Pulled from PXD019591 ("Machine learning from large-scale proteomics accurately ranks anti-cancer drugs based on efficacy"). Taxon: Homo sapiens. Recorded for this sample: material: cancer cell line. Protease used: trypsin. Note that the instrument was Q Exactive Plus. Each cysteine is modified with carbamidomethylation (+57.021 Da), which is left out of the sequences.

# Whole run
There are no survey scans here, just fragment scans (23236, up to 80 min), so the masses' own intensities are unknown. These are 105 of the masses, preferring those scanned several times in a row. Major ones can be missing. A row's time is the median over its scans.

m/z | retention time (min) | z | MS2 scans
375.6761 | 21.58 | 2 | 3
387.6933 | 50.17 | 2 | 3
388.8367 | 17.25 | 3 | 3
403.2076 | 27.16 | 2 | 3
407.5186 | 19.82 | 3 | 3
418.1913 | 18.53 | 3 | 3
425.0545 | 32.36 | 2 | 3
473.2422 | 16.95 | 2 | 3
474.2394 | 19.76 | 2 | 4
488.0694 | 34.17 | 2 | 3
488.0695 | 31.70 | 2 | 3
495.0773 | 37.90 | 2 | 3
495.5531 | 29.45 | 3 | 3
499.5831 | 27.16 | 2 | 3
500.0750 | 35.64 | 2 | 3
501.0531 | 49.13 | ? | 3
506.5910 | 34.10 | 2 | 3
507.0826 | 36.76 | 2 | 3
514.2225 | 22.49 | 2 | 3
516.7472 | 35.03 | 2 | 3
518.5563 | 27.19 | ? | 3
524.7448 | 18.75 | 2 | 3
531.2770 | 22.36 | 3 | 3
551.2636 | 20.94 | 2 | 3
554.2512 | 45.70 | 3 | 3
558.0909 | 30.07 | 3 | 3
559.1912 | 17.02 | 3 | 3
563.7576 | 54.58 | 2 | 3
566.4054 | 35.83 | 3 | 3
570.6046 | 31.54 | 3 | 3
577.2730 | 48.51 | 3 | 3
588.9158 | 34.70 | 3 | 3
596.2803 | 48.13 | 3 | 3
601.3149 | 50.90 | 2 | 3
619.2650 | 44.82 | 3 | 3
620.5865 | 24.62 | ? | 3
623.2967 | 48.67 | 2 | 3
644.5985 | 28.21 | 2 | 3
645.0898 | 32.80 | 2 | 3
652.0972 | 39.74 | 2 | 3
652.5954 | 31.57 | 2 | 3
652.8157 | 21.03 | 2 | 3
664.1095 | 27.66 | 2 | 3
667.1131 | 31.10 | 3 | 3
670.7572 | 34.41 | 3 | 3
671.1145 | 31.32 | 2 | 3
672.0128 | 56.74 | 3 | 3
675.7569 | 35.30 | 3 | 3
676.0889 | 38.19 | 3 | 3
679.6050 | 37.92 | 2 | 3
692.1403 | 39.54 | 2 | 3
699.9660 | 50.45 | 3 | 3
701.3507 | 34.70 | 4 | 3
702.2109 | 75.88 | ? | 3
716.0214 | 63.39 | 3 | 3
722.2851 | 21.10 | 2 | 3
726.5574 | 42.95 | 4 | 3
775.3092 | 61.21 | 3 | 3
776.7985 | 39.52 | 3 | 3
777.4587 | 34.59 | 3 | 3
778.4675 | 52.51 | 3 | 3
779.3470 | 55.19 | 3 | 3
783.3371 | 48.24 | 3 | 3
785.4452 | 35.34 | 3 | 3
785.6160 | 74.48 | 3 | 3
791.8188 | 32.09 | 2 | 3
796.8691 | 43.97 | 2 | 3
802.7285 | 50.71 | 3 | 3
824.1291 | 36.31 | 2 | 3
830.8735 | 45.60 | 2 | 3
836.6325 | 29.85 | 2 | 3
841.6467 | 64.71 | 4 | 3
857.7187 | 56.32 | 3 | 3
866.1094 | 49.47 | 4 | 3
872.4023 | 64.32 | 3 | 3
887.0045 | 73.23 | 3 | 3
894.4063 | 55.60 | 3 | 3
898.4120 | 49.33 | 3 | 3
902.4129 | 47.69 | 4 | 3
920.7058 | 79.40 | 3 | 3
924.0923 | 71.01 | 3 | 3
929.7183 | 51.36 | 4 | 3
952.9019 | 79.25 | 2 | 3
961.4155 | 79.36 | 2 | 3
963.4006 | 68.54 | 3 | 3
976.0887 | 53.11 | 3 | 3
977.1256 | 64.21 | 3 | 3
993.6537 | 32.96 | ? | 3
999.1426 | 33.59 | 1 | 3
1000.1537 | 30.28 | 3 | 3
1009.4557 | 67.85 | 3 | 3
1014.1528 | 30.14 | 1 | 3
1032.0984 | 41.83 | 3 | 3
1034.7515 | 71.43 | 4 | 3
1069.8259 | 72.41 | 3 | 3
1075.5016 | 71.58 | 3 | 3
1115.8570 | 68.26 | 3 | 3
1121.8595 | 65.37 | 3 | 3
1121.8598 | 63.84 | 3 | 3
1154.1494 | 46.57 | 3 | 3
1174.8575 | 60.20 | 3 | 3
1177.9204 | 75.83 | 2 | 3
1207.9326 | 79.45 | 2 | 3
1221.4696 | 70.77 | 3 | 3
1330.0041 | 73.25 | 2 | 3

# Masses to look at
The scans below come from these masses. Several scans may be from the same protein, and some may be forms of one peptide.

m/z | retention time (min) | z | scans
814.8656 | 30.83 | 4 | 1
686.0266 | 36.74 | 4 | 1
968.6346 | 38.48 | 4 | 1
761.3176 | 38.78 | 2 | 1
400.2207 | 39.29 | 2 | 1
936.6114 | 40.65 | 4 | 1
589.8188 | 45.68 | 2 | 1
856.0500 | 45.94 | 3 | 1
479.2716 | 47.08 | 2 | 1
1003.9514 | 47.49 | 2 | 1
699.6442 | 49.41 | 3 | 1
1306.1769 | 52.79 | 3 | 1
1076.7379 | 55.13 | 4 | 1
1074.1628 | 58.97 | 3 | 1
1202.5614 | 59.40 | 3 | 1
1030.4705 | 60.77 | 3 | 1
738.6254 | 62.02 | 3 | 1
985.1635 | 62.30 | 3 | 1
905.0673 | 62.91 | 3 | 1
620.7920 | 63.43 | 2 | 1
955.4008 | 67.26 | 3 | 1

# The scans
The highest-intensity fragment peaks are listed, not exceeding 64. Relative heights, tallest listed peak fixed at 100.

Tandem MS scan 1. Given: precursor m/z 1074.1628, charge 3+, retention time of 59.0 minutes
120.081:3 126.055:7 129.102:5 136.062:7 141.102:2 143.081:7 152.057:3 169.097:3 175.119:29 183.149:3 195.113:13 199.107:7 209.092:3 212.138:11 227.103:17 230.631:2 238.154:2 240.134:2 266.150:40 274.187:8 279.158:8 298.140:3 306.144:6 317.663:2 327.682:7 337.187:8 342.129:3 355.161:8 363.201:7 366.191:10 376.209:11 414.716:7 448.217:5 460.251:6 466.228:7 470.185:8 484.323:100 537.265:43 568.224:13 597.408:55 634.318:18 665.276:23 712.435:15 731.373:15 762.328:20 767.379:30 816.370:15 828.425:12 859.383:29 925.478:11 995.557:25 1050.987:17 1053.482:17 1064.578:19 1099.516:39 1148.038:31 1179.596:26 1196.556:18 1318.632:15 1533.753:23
Candidates, best first:
* AAEPPAPPPPPPPEEDPEQDS(ph)GPEDLPLVR, very strong
Fragment assignments: 141.10: internal PA-CO, 143.08: b2, 169.10: internal PA, 175.12: y1, 195.11: internal PP, 199.11: internal EP-CO, 209.09: internal EP-H2O, 227.10: internal EP, 266.15: internal PPA, 274.19: y2, 298.14: internal AEP, 342.13: internal EDP, 355.16: internal PEQ, 363.20: internal PPAP, 448.22: b5-H2O, 466.23: b5, 470.19: internal DPEQ, 484.32: y4, 537.27: b6, 568.22: internal PPEED, 597.41: y5, 634.32: b7, 665.28: internal PPPEED, 712.44: y6, 731.37: b8, 767.38: y14-H3PO4++, 816.37: y14++, 828.43: b9, 925.48: b10, 995.56: y9, 1050.99: y19-H3PO4++, 1064.58: y10-H3PO4, 1099.52: y20-H3PO4++, 1148.04: y21-H3PO4++, 1179.60: y11-H3PO4, 1533.75: y14-H3PO4

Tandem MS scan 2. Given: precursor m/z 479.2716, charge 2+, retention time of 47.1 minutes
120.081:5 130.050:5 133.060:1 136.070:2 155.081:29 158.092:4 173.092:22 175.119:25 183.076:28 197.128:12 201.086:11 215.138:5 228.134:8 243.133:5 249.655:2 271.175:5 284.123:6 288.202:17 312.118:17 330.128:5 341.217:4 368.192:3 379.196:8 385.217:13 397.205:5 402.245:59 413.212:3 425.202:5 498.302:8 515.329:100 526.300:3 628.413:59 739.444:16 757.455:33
Candidates, best first:
* EAELLNLR, very strong
Fragment assignments: 158.09: y1-NH3, 173.09: a2, 175.12: y1, 183.08: b2-H2O, 201.09: b2, 215.14: internal EL-CO, 228.13: internal LN, 243.13: internal EL, 249.66: y4-NH3++, 271.18: y2-NH3, 288.20: y2, 312.12: b3-H2O, 330.13: b3, 341.22: internal LLN, 385.22: y3-NH3, 402.25: y3, 425.20: b4-H2O, 498.30: y4-NH3, 515.33: y4, 628.41: y5, 739.44: y6-H2O, 757.46: y6

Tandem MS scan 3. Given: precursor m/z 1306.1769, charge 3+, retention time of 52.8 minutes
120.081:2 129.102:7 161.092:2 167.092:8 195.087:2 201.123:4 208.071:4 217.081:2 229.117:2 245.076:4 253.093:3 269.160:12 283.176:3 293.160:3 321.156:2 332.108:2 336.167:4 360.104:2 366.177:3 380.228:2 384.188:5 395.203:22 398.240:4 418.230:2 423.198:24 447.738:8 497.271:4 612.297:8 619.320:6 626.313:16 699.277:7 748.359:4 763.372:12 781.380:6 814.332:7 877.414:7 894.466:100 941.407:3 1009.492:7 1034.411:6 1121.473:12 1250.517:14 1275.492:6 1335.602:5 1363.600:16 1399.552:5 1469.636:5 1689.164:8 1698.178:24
Candidates, best first:
* DLGHPVEEEDELES(ph)GDQEDEDDESEDPGKDLDHI, moderate
* DLGHPVEEEDELESGDQEDEDDES(ph)EDPGKDLDHI, very weak
Same sequence; the site is what is uncertain.
Fragment assignments, taking the likeliest candidate: 167.09: internal GH-CO, 195.09: internal GH, 201.12: a2, 217.08: internal ES, 229.12: b2, 245.08: internal ED, 253.09: internal DH, 269.16: y2, 283.18: internal PGK, 332.11: internal DES, 360.10: internal DED, 366.18: y3-H2O, 384.19: y3, 395.20: a4, 423.20: b4, 447.74: y8++, 497.27: y4, 612.30: y5, 619.32: b6, 626.31: internal PGKDLD, 699.28: internal PVEEED, 748.36: b7, 894.47: y8, 1009.49: y9, 1034.41: y18-H2O++, 1121.47: b10, 1250.52: b11, 1335.60: a12, 1363.60: b12, 1469.64: y13

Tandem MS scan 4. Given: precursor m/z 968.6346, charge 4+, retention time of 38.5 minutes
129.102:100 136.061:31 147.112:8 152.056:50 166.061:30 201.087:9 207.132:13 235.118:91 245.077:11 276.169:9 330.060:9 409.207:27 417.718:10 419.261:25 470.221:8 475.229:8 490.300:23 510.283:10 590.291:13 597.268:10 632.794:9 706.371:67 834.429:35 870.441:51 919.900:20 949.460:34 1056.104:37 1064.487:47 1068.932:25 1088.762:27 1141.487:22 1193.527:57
Candidates, best first:
* FKPHPSNMMS(ph)KLSS(ph)EDEEEDEAEDDQSEASGKK, very weak
* FKPHPSNMMS(ph)KLS(ph)SEDEEEDEAEDDQSEASGKK, very weak
* FKPHPSNMMSKLS(ph)S(ph)EDEEEDEAEDDQSEASGKK, very weak
* FKPHPS(ph)NMMSKLSS(ph)EDEEEDEAEDDQSEASGKK, very weak
Same sequence; the site is what is uncertain.
Fragment assignments, taking the likeliest candidate: 129.10: y1-H2O, 147.11: y1, 201.09: internal EA, 235.12: internal PH, 245.08: internal ED, 276.17: b2, 409.21: y8-NH3++, 417.72: y8++, 419.26: y4, 470.22: b8++, 475.23: y9++, 490.30: y5, 510.28: b4, 597.27: y11++, 632.79: y12++, 706.37: y7, 834.43: y8, 949.46: y9, 1064.49: y10, 1068.93: b18-H3PO4++, 1193.53: y11

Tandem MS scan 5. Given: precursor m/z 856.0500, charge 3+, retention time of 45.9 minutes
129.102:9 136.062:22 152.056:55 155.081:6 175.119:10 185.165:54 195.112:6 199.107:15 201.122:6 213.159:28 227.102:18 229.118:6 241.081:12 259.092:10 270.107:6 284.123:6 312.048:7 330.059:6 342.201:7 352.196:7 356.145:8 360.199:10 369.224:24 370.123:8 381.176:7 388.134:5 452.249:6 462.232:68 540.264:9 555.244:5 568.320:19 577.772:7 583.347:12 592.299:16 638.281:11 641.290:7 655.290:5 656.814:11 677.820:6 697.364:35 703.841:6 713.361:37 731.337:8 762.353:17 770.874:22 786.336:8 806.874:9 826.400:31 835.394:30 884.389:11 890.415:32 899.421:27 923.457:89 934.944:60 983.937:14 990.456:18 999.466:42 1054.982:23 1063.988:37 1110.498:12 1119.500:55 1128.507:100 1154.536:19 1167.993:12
Candidates, best first:
* IVEEEAQEDLEGLRGS(ph)QNEGAGR, very strong
Fragment assignments: 175.12: y1, 185.17: a2, 201.12: internal VE-CO, 213.16: b2, 229.12: internal VE, 241.08: internal EE-H2O, 259.09: internal EE, 342.20: b3, 360.20: y4, 370.12: internal EEE-H2O, 388.13: internal EEE, 592.30: y12-H3PO4++, 641.29: y12++, 656.81: y13-H3PO4++, 713.36: y14-H3PO4++, 731.34: y7, 762.35: y14++, 770.87: y15-H3PO4++, 826.40: b15-NH3++, 835.39: y16-H3PO4++, 884.39: y16++, 899.42: y17-H3PO4++, 934.94: y18-H3PO4++, 983.94: y18++, 990.46: b18-H3PO4++, 999.47: y19-H3PO4++, 1054.98: b19-H3PO4++, 1063.99: y20-H3PO4++, 1128.51: y21-H3PO4++, 1167.99: b21++

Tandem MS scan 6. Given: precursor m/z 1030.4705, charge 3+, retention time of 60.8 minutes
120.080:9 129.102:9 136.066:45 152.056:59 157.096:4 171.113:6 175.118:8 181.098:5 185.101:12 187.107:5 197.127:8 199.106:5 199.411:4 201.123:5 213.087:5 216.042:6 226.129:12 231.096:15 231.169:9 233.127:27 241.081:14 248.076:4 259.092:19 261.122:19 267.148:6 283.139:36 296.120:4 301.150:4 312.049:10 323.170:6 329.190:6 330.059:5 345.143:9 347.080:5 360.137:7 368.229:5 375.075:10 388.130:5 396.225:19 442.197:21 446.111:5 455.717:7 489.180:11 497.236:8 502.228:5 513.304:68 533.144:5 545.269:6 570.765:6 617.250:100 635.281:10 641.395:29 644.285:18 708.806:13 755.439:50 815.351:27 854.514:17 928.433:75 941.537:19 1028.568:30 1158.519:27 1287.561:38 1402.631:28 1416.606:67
Candidates, best first:
* SREEDPTLTEEEISAMY(ph)SSVNKPGQLV, weak
* SREEDPTLTEEEIS(ph)AMYSSVNKPGQLV, weak
Same sequence; the site is what is uncertain.
Fragment assignments, taking the likeliest candidate: 171.11: internal PT-CO, 181.10: internal PT-H2O, 187.11: internal SV, 199.11: internal PT, 201.12: internal IS, 213.09: internal DP, 216.04: Imm-Y(ph), 226.13: b2-H2O, 231.10: internal TE, 231.17: y2, 241.08: internal EE-H2O, 259.09: internal EE, 283.14: internal PGQ, 301.15: internal SVN, 347.08: internal MY(ph)-CO, 360.14: internal TEE, 375.08: internal MY(ph), 388.13: internal EEE, 396.23: internal PGQL, 446.11: internal AMY(ph), 455.72: b8-H2O++, 489.18: internal TEEE, 502.23: b4, 513.30: y5, 533.14: internal SAMY(ph), 570.77: b10-H2O++, 617.25: b5, 635.28: b11-H2O++, 641.40: y6, 644.29: b11++, 708.81: b12++, 755.44: y7, 815.35: b7, 854.51: y8, 928.43: b8, 941.54: y9, 1028.57: y10, 1158.52: b10, 1287.56: b11, 1402.63: y12, 1416.61: b12

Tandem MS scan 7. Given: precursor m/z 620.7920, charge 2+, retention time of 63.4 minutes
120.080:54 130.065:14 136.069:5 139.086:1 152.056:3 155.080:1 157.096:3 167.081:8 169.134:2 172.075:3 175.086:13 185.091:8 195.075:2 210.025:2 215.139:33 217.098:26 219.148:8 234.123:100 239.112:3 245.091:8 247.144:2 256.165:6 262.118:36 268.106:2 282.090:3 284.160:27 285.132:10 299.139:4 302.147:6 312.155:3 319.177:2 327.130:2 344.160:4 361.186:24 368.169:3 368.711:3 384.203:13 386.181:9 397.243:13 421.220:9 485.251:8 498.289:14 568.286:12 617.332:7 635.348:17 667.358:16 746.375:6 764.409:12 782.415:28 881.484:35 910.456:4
Candidates, best first:
* NFVFHTLS(ph)PV, very strong
Fragment assignments: 120.08: Imm-F, 215.14: y2, 219.15: internal FV-CO, 234.12: a2, 239.11: internal HT, 245.09: b2-NH3, 247.14: internal FV, 262.12: b2, 284.16: y3-H3PO4, 285.13: internal FH, 344.16: b3-NH3, 361.19: b3, 368.17: internal FHT-H2O, 384.20: internal VFH, 386.18: internal FHT, 397.24: y4-H3PO4, 421.22: b7-H2O++, 485.25: internal VFHT, 498.29: y5-H3PO4, 635.35: y6-H3PO4, 746.38: b6, 782.42: y7-H3PO4, 881.48: y8-H3PO4

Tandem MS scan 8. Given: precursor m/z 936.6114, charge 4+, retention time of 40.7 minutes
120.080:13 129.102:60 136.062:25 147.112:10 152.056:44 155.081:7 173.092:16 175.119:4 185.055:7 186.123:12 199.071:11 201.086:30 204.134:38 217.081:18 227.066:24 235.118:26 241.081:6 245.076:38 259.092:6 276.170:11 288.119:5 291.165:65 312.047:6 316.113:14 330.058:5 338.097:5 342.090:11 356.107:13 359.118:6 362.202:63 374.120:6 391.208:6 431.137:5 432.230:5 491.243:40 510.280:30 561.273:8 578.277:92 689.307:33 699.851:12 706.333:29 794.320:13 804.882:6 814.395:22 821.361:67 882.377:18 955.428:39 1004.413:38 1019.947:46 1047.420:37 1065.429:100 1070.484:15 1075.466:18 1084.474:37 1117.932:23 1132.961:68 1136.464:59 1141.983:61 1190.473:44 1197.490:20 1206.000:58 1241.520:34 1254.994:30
Candidates, best first:
* FKPHPSNMMS(ph)KLS(ph)SEDEEEDEAEDDQSEASGK, very weak
* FKPHPSNMMSKLS(ph)S(ph)EDEEEDEAEDDQSEASGK, very weak
* FKPHPSNMMS(ph)KLSS(ph)EDEEEDEAEDDQSEASGK, very weak
Same sequence; the site is what is uncertain.
Fragment assignments, taking the likeliest candidate: 120.08: Imm-F, 129.10: y1-H2O, 147.11: y1, 173.09: y4-NH3++, 186.12: y2-H2O, 199.07: internal SE-H2O, 201.09: internal EA, 204.13: y2, 217.08: internal SE, 227.07: internal ED-H2O, 235.12: internal PH, 241.08: internal EE-H2O, 245.08: internal ED, 259.09: internal EE, 276.17: b2, 288.12: internal SEA, 291.17: y3, 316.11: internal DEA, 356.11: internal EDE-H2O, 359.12: internal DDQ, 362.20: y4, 374.12: internal EDE, 431.14: internal AEDD, 491.24: y5, 510.28: b4, 578.28: y6, 689.31: y7-NH3, 706.33: y7, 821.36: y8, 882.38: b15-H3PO4++, 1004.41: b17-H3PO4++, 1047.42: y10-H2O, 1065.43: y10, 1070.48: b9, 1117.93: b18++, 1136.46: y11

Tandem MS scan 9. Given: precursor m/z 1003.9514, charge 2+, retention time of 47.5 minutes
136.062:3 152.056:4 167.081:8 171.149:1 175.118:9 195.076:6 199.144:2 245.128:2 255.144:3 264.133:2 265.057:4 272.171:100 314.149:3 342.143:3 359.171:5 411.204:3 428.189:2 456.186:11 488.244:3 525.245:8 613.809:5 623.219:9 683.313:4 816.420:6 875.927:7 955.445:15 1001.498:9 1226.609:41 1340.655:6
Candidates, best first:
* SAPS(ph)PFNPQGQSQITDPR, strong
Fragment assignments: 175.12: y1, 245.13: internal PF, 255.14: y2-NH3, 265.06: internal PS(ph), 272.17: y2, 359.17: internal PFN, 488.24: y4, 613.81: y11++, 623.22: internal PS(ph)PFN, 683.31: b7-H3PO4, 816.42: y7, 875.93: y16-H3PO4++, 1001.50: y9, 1226.61: y11, 1340.66: y12

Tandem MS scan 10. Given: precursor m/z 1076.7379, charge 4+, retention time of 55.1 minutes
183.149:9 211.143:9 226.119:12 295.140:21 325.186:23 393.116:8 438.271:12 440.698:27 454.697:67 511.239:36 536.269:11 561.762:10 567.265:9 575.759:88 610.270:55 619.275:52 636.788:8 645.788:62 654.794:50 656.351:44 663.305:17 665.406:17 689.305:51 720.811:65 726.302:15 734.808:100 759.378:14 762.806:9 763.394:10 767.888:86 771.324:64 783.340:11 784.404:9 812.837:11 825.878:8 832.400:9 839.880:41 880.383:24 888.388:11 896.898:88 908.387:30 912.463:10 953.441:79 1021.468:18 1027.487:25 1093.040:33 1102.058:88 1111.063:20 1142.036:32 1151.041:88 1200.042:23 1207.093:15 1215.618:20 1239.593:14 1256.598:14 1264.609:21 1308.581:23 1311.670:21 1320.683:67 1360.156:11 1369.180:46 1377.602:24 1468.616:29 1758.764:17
Candidates, best first:
* DREGPTDHLESACPLNLPLQNNHTAADMYLS(ph)PVRS(ph)PK, moderate
* DREGPTDHLESACPLNLPLQNNHTAADMY(ph)LSPVRS(ph)PK, very weak
Same sequence; the site is what is uncertain.
Fragment assignments, taking the likeliest candidate: 183.15: internal PL-CO, 211.14: internal PL, 325.19: internal PLN, 438.27: internal PLNL, 454.70: b8++, 511.24: b9++, 567.27: y4, 575.76: b10++, 610.27: b11-H2O++, 619.28: b11++, 645.79: b12-H2O++, 654.79: b12++, 665.41: y6-H3PO4, 726.30: b13-NH3++, 734.81: b13++, 763.39: y6, 771.32: b7, 783.34: b14++, 832.40: y7-H3PO4, 839.88: b15++, 888.39: b16-NH3++, 896.90: b16++, 908.39: b8, 953.44: b17++, 1021.47: b9, 1151.04: y20-H3PO4++, 1200.04: y20++, 1239.59: y10-H3PO4, 1264.61: y22-H3PO4++, 1308.58: b12, 1468.62: b13

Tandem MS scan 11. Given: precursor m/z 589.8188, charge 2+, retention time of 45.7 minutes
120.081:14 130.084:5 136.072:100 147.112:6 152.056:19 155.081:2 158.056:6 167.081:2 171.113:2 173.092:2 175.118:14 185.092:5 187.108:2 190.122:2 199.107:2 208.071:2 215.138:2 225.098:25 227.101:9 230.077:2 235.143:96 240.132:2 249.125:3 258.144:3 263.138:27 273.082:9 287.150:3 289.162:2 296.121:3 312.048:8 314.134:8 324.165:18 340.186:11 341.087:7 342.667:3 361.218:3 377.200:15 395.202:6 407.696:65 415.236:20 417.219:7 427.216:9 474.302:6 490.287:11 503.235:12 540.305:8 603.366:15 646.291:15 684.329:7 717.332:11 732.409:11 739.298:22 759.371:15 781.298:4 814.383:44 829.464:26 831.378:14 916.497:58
Candidates, best first:
* YVSPELLTEK, very strong
Fragment assignments: 130.08: y1-NH3, 147.11: y1, 235.14: a2, 258.14: y2-H2O, 263.14: b2, 296.12: internal SPE-H2O, 314.13: internal SPE, 340.19: internal PEL, 377.20: y3, 415.24: y7++, 427.22: internal SPEL, 490.29: y4, 603.37: y5, 732.41: y6, 829.46: y7, 916.50: y8

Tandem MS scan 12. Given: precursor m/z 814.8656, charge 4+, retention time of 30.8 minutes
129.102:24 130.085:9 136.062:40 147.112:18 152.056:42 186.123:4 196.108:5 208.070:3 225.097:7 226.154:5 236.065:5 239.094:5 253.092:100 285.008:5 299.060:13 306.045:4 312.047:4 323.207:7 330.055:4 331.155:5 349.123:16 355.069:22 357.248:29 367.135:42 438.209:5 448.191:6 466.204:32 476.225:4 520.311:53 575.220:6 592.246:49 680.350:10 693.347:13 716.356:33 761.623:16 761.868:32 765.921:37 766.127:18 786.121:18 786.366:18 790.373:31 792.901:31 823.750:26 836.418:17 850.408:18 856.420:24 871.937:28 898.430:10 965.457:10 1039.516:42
Candidates, best first:
* DHNVGS(ph)PPKS(ph)PTHASPQHTQTEKDYPLK, strong
Fragment assignments: 129.10: y1-H2O, 130.09: y1-NH3, 147.11: y1, 225.10: a2, 226.15: internal PK, 253.09: b2, 323.21: internal PPK, 349.12: b3-H2O, 357.25: y3, 367.14: b3, 438.21: a4, 448.19: b4-H2O, 466.20: b4, 520.31: y4, 592.25: b6-H3PO4, 680.35: y11++, 693.35: y18+++, 790.37: prec-H3PO4++++, 792.90: y13++, 836.42: y14++, 856.42: y22+++, 871.94: y15++, 1039.52: y18++

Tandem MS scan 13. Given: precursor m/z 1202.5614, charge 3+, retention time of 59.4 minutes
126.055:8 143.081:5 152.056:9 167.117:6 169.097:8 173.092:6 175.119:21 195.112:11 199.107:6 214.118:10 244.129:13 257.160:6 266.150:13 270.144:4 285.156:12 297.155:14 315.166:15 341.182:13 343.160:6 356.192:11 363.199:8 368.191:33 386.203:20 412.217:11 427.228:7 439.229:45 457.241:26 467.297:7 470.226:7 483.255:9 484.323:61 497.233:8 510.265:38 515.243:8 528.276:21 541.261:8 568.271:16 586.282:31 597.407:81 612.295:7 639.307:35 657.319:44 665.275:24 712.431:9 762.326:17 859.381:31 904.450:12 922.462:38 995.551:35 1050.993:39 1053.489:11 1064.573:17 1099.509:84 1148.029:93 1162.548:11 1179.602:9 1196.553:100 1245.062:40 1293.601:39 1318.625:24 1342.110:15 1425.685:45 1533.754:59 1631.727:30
Compared with scan 1, this peptide measures about 385.20 Da heavier. Recurring here: scan 1's y1, y4, y5, y6 and y9. Shifted by that mass: scan 1's b2 to 528.28 (b7 here), b6 to 922.46 (b11 here).
Candidates, best first:
* TAAAAAAEPPAPPPPPPPEEDPEQDS(ph)GPEDLPLVR, very strong
Fragment assignments: 143.08: internal AA, 167.12: internal PP-CO, 169.10: internal PA, 173.09: b2, 175.12: y1, 195.11: internal PP, 214.12: internal AAA, 244.13: b3, 257.16: y2-NH3, 266.15: internal PPA, 285.16: internal AAAA, 297.16: b4-H2O, 315.17: b4, 343.16: internal AAAE, 363.20: internal PPAP, 368.19: b5-H2O, 386.20: b5, 439.23: b6-H2O, 457.24: b6, 467.30: y4-NH3, 484.32: y4, 510.27: b7-H2O, 528.28: b7, 597.41: y5, 639.31: b8-H2O, 657.32: b8, 665.28: internal PPPEED, 712.43: y6, 904.45: b11-H2O, 922.46: b11, 995.55: y9, 1050.99: y19-H3PO4++, 1064.57: y10-H3PO4, 1099.51: y20-H3PO4++, 1148.03: y21-H3PO4++, 1162.55: y10, 1179.60: y11-H3PO4, 1196.55: prec-H2O+++, 1533.75: y14-H3PO4, 1631.73: y14

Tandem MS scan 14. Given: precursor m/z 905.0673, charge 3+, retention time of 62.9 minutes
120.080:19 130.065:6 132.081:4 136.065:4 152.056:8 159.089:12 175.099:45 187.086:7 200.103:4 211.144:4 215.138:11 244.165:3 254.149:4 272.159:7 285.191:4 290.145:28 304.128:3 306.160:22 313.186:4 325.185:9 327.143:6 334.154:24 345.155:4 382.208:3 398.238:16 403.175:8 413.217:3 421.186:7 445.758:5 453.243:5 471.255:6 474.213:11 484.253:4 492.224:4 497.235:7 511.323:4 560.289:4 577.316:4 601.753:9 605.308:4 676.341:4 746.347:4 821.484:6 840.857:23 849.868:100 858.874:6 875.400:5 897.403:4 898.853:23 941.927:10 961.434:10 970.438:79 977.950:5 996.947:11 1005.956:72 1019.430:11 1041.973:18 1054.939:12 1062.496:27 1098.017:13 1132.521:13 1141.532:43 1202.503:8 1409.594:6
Candidates, best first:
* FWSALAGAIPLNGDS(ph)EEEANRDDR, strong
Fragment assignments: 120.08: Imm-F, 159.09: Imm-W, 200.10: internal AGA, 211.14: internal IP, 254.15: internal SAL-H2O, 272.16: internal SAL, 290.15: y2, 306.16: a2, 313.19: internal ALAG, 325.19: internal PLN, 327.14: internal WSA-H2O, 334.15: b2, 345.16: internal WSA, 382.21: internal PLNG, 403.18: b3-H2O, 421.19: b3, 474.21: b4-H2O, 492.22: b4, 497.24: internal PLNGD, 577.32: a5, 601.75: y10-H3PO4++, 605.31: b5, 676.34: b6, 746.35: y6, 849.87: y15-H3PO4++, 875.40: y7, 898.85: y15++, 941.93: y17-H3PO4++, 970.44: y18-H3PO4++, 1005.96: y19-H3PO4++, 1019.43: y18++, 1054.94: y19++, 1062.50: y20-H3PO4++, 1098.02: y21-H3PO4++, 1141.53: y22-H3PO4++, 1202.50: y10-H3PO4

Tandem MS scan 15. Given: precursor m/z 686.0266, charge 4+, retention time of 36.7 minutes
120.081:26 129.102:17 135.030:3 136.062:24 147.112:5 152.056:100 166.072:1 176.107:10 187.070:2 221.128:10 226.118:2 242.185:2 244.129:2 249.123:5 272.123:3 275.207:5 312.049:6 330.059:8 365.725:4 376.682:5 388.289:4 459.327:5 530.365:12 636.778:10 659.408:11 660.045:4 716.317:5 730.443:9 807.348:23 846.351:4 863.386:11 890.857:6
Candidates, best first:
* FTDKDQQPS(ph)GS(ph)EGEDDDAEAALKK, strong
Fragment assignments: 120.08: Imm-F, 129.10: y1-H2O, 147.11: y1, 221.13: a2, 249.12: b2, 272.12: internal AEA, 275.21: y2, 365.73: y7++, 388.29: y3, 459.33: y4, 530.37: y5, 659.41: y6, 730.44: y7, 863.39: b7, 890.86: y17-H3PO4++

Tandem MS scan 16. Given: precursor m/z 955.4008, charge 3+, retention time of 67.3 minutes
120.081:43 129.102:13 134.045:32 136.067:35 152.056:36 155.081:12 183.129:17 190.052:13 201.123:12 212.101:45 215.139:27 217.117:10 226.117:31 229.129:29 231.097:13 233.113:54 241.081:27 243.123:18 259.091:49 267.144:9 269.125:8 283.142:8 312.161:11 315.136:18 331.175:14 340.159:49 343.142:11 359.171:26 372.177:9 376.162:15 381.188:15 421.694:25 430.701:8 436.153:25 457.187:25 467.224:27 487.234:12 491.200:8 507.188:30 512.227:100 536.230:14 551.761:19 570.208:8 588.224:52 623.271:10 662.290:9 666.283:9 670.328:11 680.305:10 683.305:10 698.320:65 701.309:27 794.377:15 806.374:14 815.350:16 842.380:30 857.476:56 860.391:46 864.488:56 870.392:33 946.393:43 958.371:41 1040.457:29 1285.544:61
Candidates, best first:
* GGMPGGMPGGFPGGGAPPSGGASSGPT(ph)IEEVD, very weak
* GGMPGGMPGGFPGGGAPPSGGASS(ph)GPTIEEVD, very weak
* GGMPGGMPGGFPGGGAPPSGGAS(ph)SGPTIEEVD, very weak
Same sequence; the site is what is uncertain.
Fragment assignments, taking the likeliest candidate: 120.08: Imm-F, 134.05: y1, 212.10: internal PGG, 226.12: internal GAP, 233.11: y2, 269.13: internal PGGG, 283.14: internal GGAP, 340.16: internal PGGGA, 343.14: b4, 359.17: internal PGGF, 372.18: internal IEE, 457.19: b6, 467.22: internal PPSGGA, 491.20: y4, 570.21: b7-H2O, 588.22: b7, 946.39: b11, 1285.54: b16

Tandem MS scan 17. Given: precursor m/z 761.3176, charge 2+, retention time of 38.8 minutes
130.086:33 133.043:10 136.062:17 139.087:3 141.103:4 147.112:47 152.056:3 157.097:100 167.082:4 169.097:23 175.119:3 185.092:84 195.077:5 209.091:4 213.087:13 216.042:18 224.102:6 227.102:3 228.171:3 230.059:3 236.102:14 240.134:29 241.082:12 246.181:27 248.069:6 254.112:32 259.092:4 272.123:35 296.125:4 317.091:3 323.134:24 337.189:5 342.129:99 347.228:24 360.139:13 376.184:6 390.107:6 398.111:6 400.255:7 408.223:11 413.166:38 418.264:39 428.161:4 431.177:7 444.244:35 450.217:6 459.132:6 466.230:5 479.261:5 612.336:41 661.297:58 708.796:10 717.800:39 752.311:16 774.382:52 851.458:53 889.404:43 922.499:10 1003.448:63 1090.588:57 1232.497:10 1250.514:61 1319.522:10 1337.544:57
Candidates, best first:
* SPSSCNDLY(ph)ATVK, very strong
Fragment assignments: 130.09: y1-NH3, 133.04: Imm-C(cam), 147.11: y1, 157.10: a2, 167.08: b2-H2O, 185.09: b2, 216.04: Imm-Y(ph), 228.17: y2-H2O, 230.06: internal SC-H2O, 246.18: y2, 248.07: internal SC, 254.11: b3-H2O, 272.12: b3, 347.23: y3, 390.11: internal CND, 400.26: y4-H2O, 418.26: y4, 428.16: internal LY(ph)A, 661.30: y5, 708.80: y12-H2O++, 717.80: y12++, 752.31: prec-H2O++, 774.38: y6, 889.40: y7, 1003.45: y8, 1232.50: y10-H2O, 1250.51: y10, 1319.52: y11-H2O, 1337.54: y11

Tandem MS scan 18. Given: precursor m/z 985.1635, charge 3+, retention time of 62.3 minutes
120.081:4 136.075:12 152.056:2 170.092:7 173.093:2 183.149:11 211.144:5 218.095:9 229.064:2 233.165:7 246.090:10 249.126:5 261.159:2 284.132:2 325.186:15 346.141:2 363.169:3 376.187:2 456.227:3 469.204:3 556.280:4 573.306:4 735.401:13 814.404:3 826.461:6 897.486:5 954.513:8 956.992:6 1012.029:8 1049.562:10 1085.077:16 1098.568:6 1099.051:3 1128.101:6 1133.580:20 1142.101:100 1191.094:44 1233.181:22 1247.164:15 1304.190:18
Candidates, best first:
* LFDQQLS(ph)PGLRPRPQVPGEANPINMV, strong
Fragment assignments: 120.08: Imm-F, 183.15: internal PI-CO, 211.14: internal PI, 218.10: internal NM-CO, 233.17: a2, 246.09: internal NM, 249.13: y2, 261.16: b2, 325.19: internal PQV, 346.14: y3-NH3, 363.17: y3, 376.19: b3, 456.23: internal PINM, 469.20: internal PGEAN, 556.28: y5-NH3, 573.31: y5, 814.40: b7-H3PO4, 956.99: b16++, 1049.56: b19-H3PO4++, 1085.08: b20-H3PO4++, 1142.10: b21-H3PO4++, 1191.09: b21++, 1247.16: b23-H3PO4++, 1304.19: b24-H3PO4++

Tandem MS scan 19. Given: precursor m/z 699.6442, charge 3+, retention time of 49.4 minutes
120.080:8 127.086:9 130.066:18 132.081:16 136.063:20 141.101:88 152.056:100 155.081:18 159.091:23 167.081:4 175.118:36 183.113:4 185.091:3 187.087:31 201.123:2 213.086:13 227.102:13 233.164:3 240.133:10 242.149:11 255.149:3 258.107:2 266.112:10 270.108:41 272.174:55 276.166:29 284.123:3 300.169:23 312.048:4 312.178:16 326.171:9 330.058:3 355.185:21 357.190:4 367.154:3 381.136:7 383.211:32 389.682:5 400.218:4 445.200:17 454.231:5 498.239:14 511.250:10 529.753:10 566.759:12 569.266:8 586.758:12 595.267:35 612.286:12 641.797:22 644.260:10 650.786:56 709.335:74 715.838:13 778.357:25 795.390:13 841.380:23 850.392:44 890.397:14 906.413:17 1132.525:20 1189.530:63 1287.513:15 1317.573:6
Candidates, best first:
* LWGPDLQGPEQS(ph)PNDAHR, very strong
Fragment assignments: 127.09: internal GP-CO, 155.08: internal GP, 159.09: Imm-W, 175.12: y1, 185.09: internal PD-CO, 213.09: internal PD, 227.10: internal PE, 242.15: internal LQ, 258.11: internal EQ, 266.11: internal GPE-H2O, 270.11: internal GPD, 272.17: a2, 284.12: internal GPE, 300.17: b2, 312.18: y2, 326.17: internal PDL, 357.19: b3, 383.21: y3, 389.68: y7-H3PO4++, 454.23: internal PDLQ, 498.24: y4, 511.25: internal PDLQG, 566.76: y10-H3PO4++, 569.27: b5, 595.27: y5-NH3, 612.29: y5, 644.26: y11++, 709.34: y6, 715.84: y13-H3PO4++, 778.36: y7-H3PO4, 850.39: y16-H3PO4++, 906.41: y8-H3PO4, 1132.53: y10-H3PO4, 1189.53: y11-H3PO4, 1287.51: y11, 1317.57: y12-H3PO4

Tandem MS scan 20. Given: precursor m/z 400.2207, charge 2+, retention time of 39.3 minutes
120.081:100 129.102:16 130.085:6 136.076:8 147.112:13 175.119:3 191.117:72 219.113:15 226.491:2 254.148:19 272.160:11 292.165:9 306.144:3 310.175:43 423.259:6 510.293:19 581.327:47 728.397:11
Candidates, best first:
* AFASIYK, very strong
Fragment assignments: 120.08: Imm-F, 129.10: y1-H2O, 130.09: y1-NH3, 136.08: Imm-Y, 147.11: y1, 191.12: a2, 219.11: b2, 254.15: internal ASI-H2O, 272.16: internal ASI, 292.17: y2-H2O, 306.14: internal FAS, 310.18: y2, 423.26: y3, 510.29: y4, 581.33: y5, 728.40: y6

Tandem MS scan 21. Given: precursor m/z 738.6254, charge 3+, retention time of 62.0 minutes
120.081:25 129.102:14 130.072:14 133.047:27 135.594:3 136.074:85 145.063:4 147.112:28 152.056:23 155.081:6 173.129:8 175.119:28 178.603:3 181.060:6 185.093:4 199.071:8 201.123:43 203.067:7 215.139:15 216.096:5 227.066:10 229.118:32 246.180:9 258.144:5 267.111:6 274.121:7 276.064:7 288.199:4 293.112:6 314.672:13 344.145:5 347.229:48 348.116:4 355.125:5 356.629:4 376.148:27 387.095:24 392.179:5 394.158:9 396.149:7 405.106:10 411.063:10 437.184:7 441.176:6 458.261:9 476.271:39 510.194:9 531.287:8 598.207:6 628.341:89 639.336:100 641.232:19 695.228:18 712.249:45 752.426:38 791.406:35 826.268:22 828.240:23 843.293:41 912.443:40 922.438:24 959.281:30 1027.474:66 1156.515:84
Candidates, best first:
* DSSS(ph)QENMVEDCLYETVK, weak
* DSS(ph)SQENMVEDCLYETVK, weak
* DS(ph)SSQENMVEDCLYETVK, very weak
Same sequence; the site is what is uncertain.
Fragment assignments, taking the likeliest candidate: 129.10: y1-H2O, 136.07: Imm-Y, 147.11: y1, 173.13: internal TV-CO, 201.12: internal TV, 203.07: b2, 246.18: y2, 274.12: internal CL, 276.06: internal DC, 293.11: internal YE, 344.15: internal VED, 347.23: y3, 376.15: internal YET-H2O, 387.10: internal EDC-H2O, 394.16: internal YET, 405.11: internal EDC, 437.18: internal CLY, 458.26: y4-H2O, 476.27: y4, 639.34: y5, 752.43: y6, 828.24: b7, 912.44: y7, 959.28: b8, 1027.47: y8, 1156.52: y9
Probably co-isolated: DLYANTVLSGGTTMYPGIADR/3 at m/z 739.03, with 175.12: y1, 229.12: b2, 392.18: b3, 531.29: y5, 628.34: y6, 791.41: y7, 922.44: y8

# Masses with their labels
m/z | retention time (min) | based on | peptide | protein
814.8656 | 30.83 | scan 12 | DHNVGS(ph)PPKS(ph)PTHASPQHTQTEKDYPLK | BLTP3B
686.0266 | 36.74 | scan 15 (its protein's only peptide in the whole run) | FTDKDQQPS(ph)GS(ph)EGEDDDAEAALKK | THUMPD1 (rests on one peptide)
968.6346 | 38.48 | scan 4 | FKPHPSNMMS(ph)KLSS(ph)EDEEEDEAEDDQSEASGKK (only a guess) | NGDN, if the peptide is right
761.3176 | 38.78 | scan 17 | SPSSCNDLY(ph)ATVK | PAG1
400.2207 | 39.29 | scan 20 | AFASIYK | TKT
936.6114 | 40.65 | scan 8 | FKPHPSNMMS(ph)KLS(ph)SEDEEEDEAEDDQSEASGK (site uncertain) | NGDN
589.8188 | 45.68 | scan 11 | YVSPELLTEK | PDPK1 (or a close relative)
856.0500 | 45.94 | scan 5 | IVEEEAQEDLEGLRGS(ph)QNEGAGR | APOBR
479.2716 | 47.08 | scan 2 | EAELLNLR | TKT
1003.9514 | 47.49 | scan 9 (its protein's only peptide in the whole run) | SAPS(ph)PFNPQGQSQITDPR | RUNX2 (or a close relative) (rests on one peptide)
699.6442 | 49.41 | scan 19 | LWGPDLQGPEQS(ph)PNDAHR | ZNF629
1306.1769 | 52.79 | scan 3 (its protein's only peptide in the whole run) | DLGHPVEEEDELES(ph)GDQEDEDDESEDPGKDLDHI (site uncertain) | USO1 (rests on one peptide)
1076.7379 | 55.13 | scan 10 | DREGPTDHLESACPLNLPLQNNHTAADMYLS(ph)PVRS(ph)PK (site uncertain) | RB1
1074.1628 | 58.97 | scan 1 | AAEPPAPPPPPPPEEDPEQDS(ph)GPEDLPLVR | RB1
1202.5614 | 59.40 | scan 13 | TAAAAAAEPPAPPPPPPPEEDPEQDS(ph)GPEDLPLVR | RB1
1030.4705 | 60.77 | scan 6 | SREEDPTLTEEEISAMY(ph)SSVNKPGQLV (site uncertain) | PAG1
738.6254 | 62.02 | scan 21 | DSSS(ph)QENMVEDCLYETVK (site uncertain) | PAG1
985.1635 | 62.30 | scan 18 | LFDQQLS(ph)PGLRPRPQVPGEANPINMV | INPP5D
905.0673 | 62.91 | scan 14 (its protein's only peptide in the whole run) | FWSALAGAIPLNGDS(ph)EEEANRDDR | LSG1 (rests on one peptide)
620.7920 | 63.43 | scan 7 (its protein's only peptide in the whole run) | NFVFHTLS(ph)PV | CLSPN (rests on one peptide)
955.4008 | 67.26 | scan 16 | GGMPGGMPGGFPGGGAPPSGGASSGPT(ph)IEEVD (site uncertain) | HSPA8

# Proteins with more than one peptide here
- Scans 1, 10 and 13: 3 peptides of Retinoblastoma-associated protein (RB1, P06400). These scans cover residues 12-46 and 578-614 of its 928 residues.
- Scans 2 and 20: 2 peptides of Transketolase (TKT, P29401). These scans cover residues 94-101 and 168-174 of its 623 residues.
- Scans 6, 17 and 21: 3 peptides of Phosphoprotein associated with glycosphingolipid-enriched microdomains 1 (PAG1, Q9NWQ8). These scans cover residues 168-185, 301-327 and 351-363 of its 432 residues.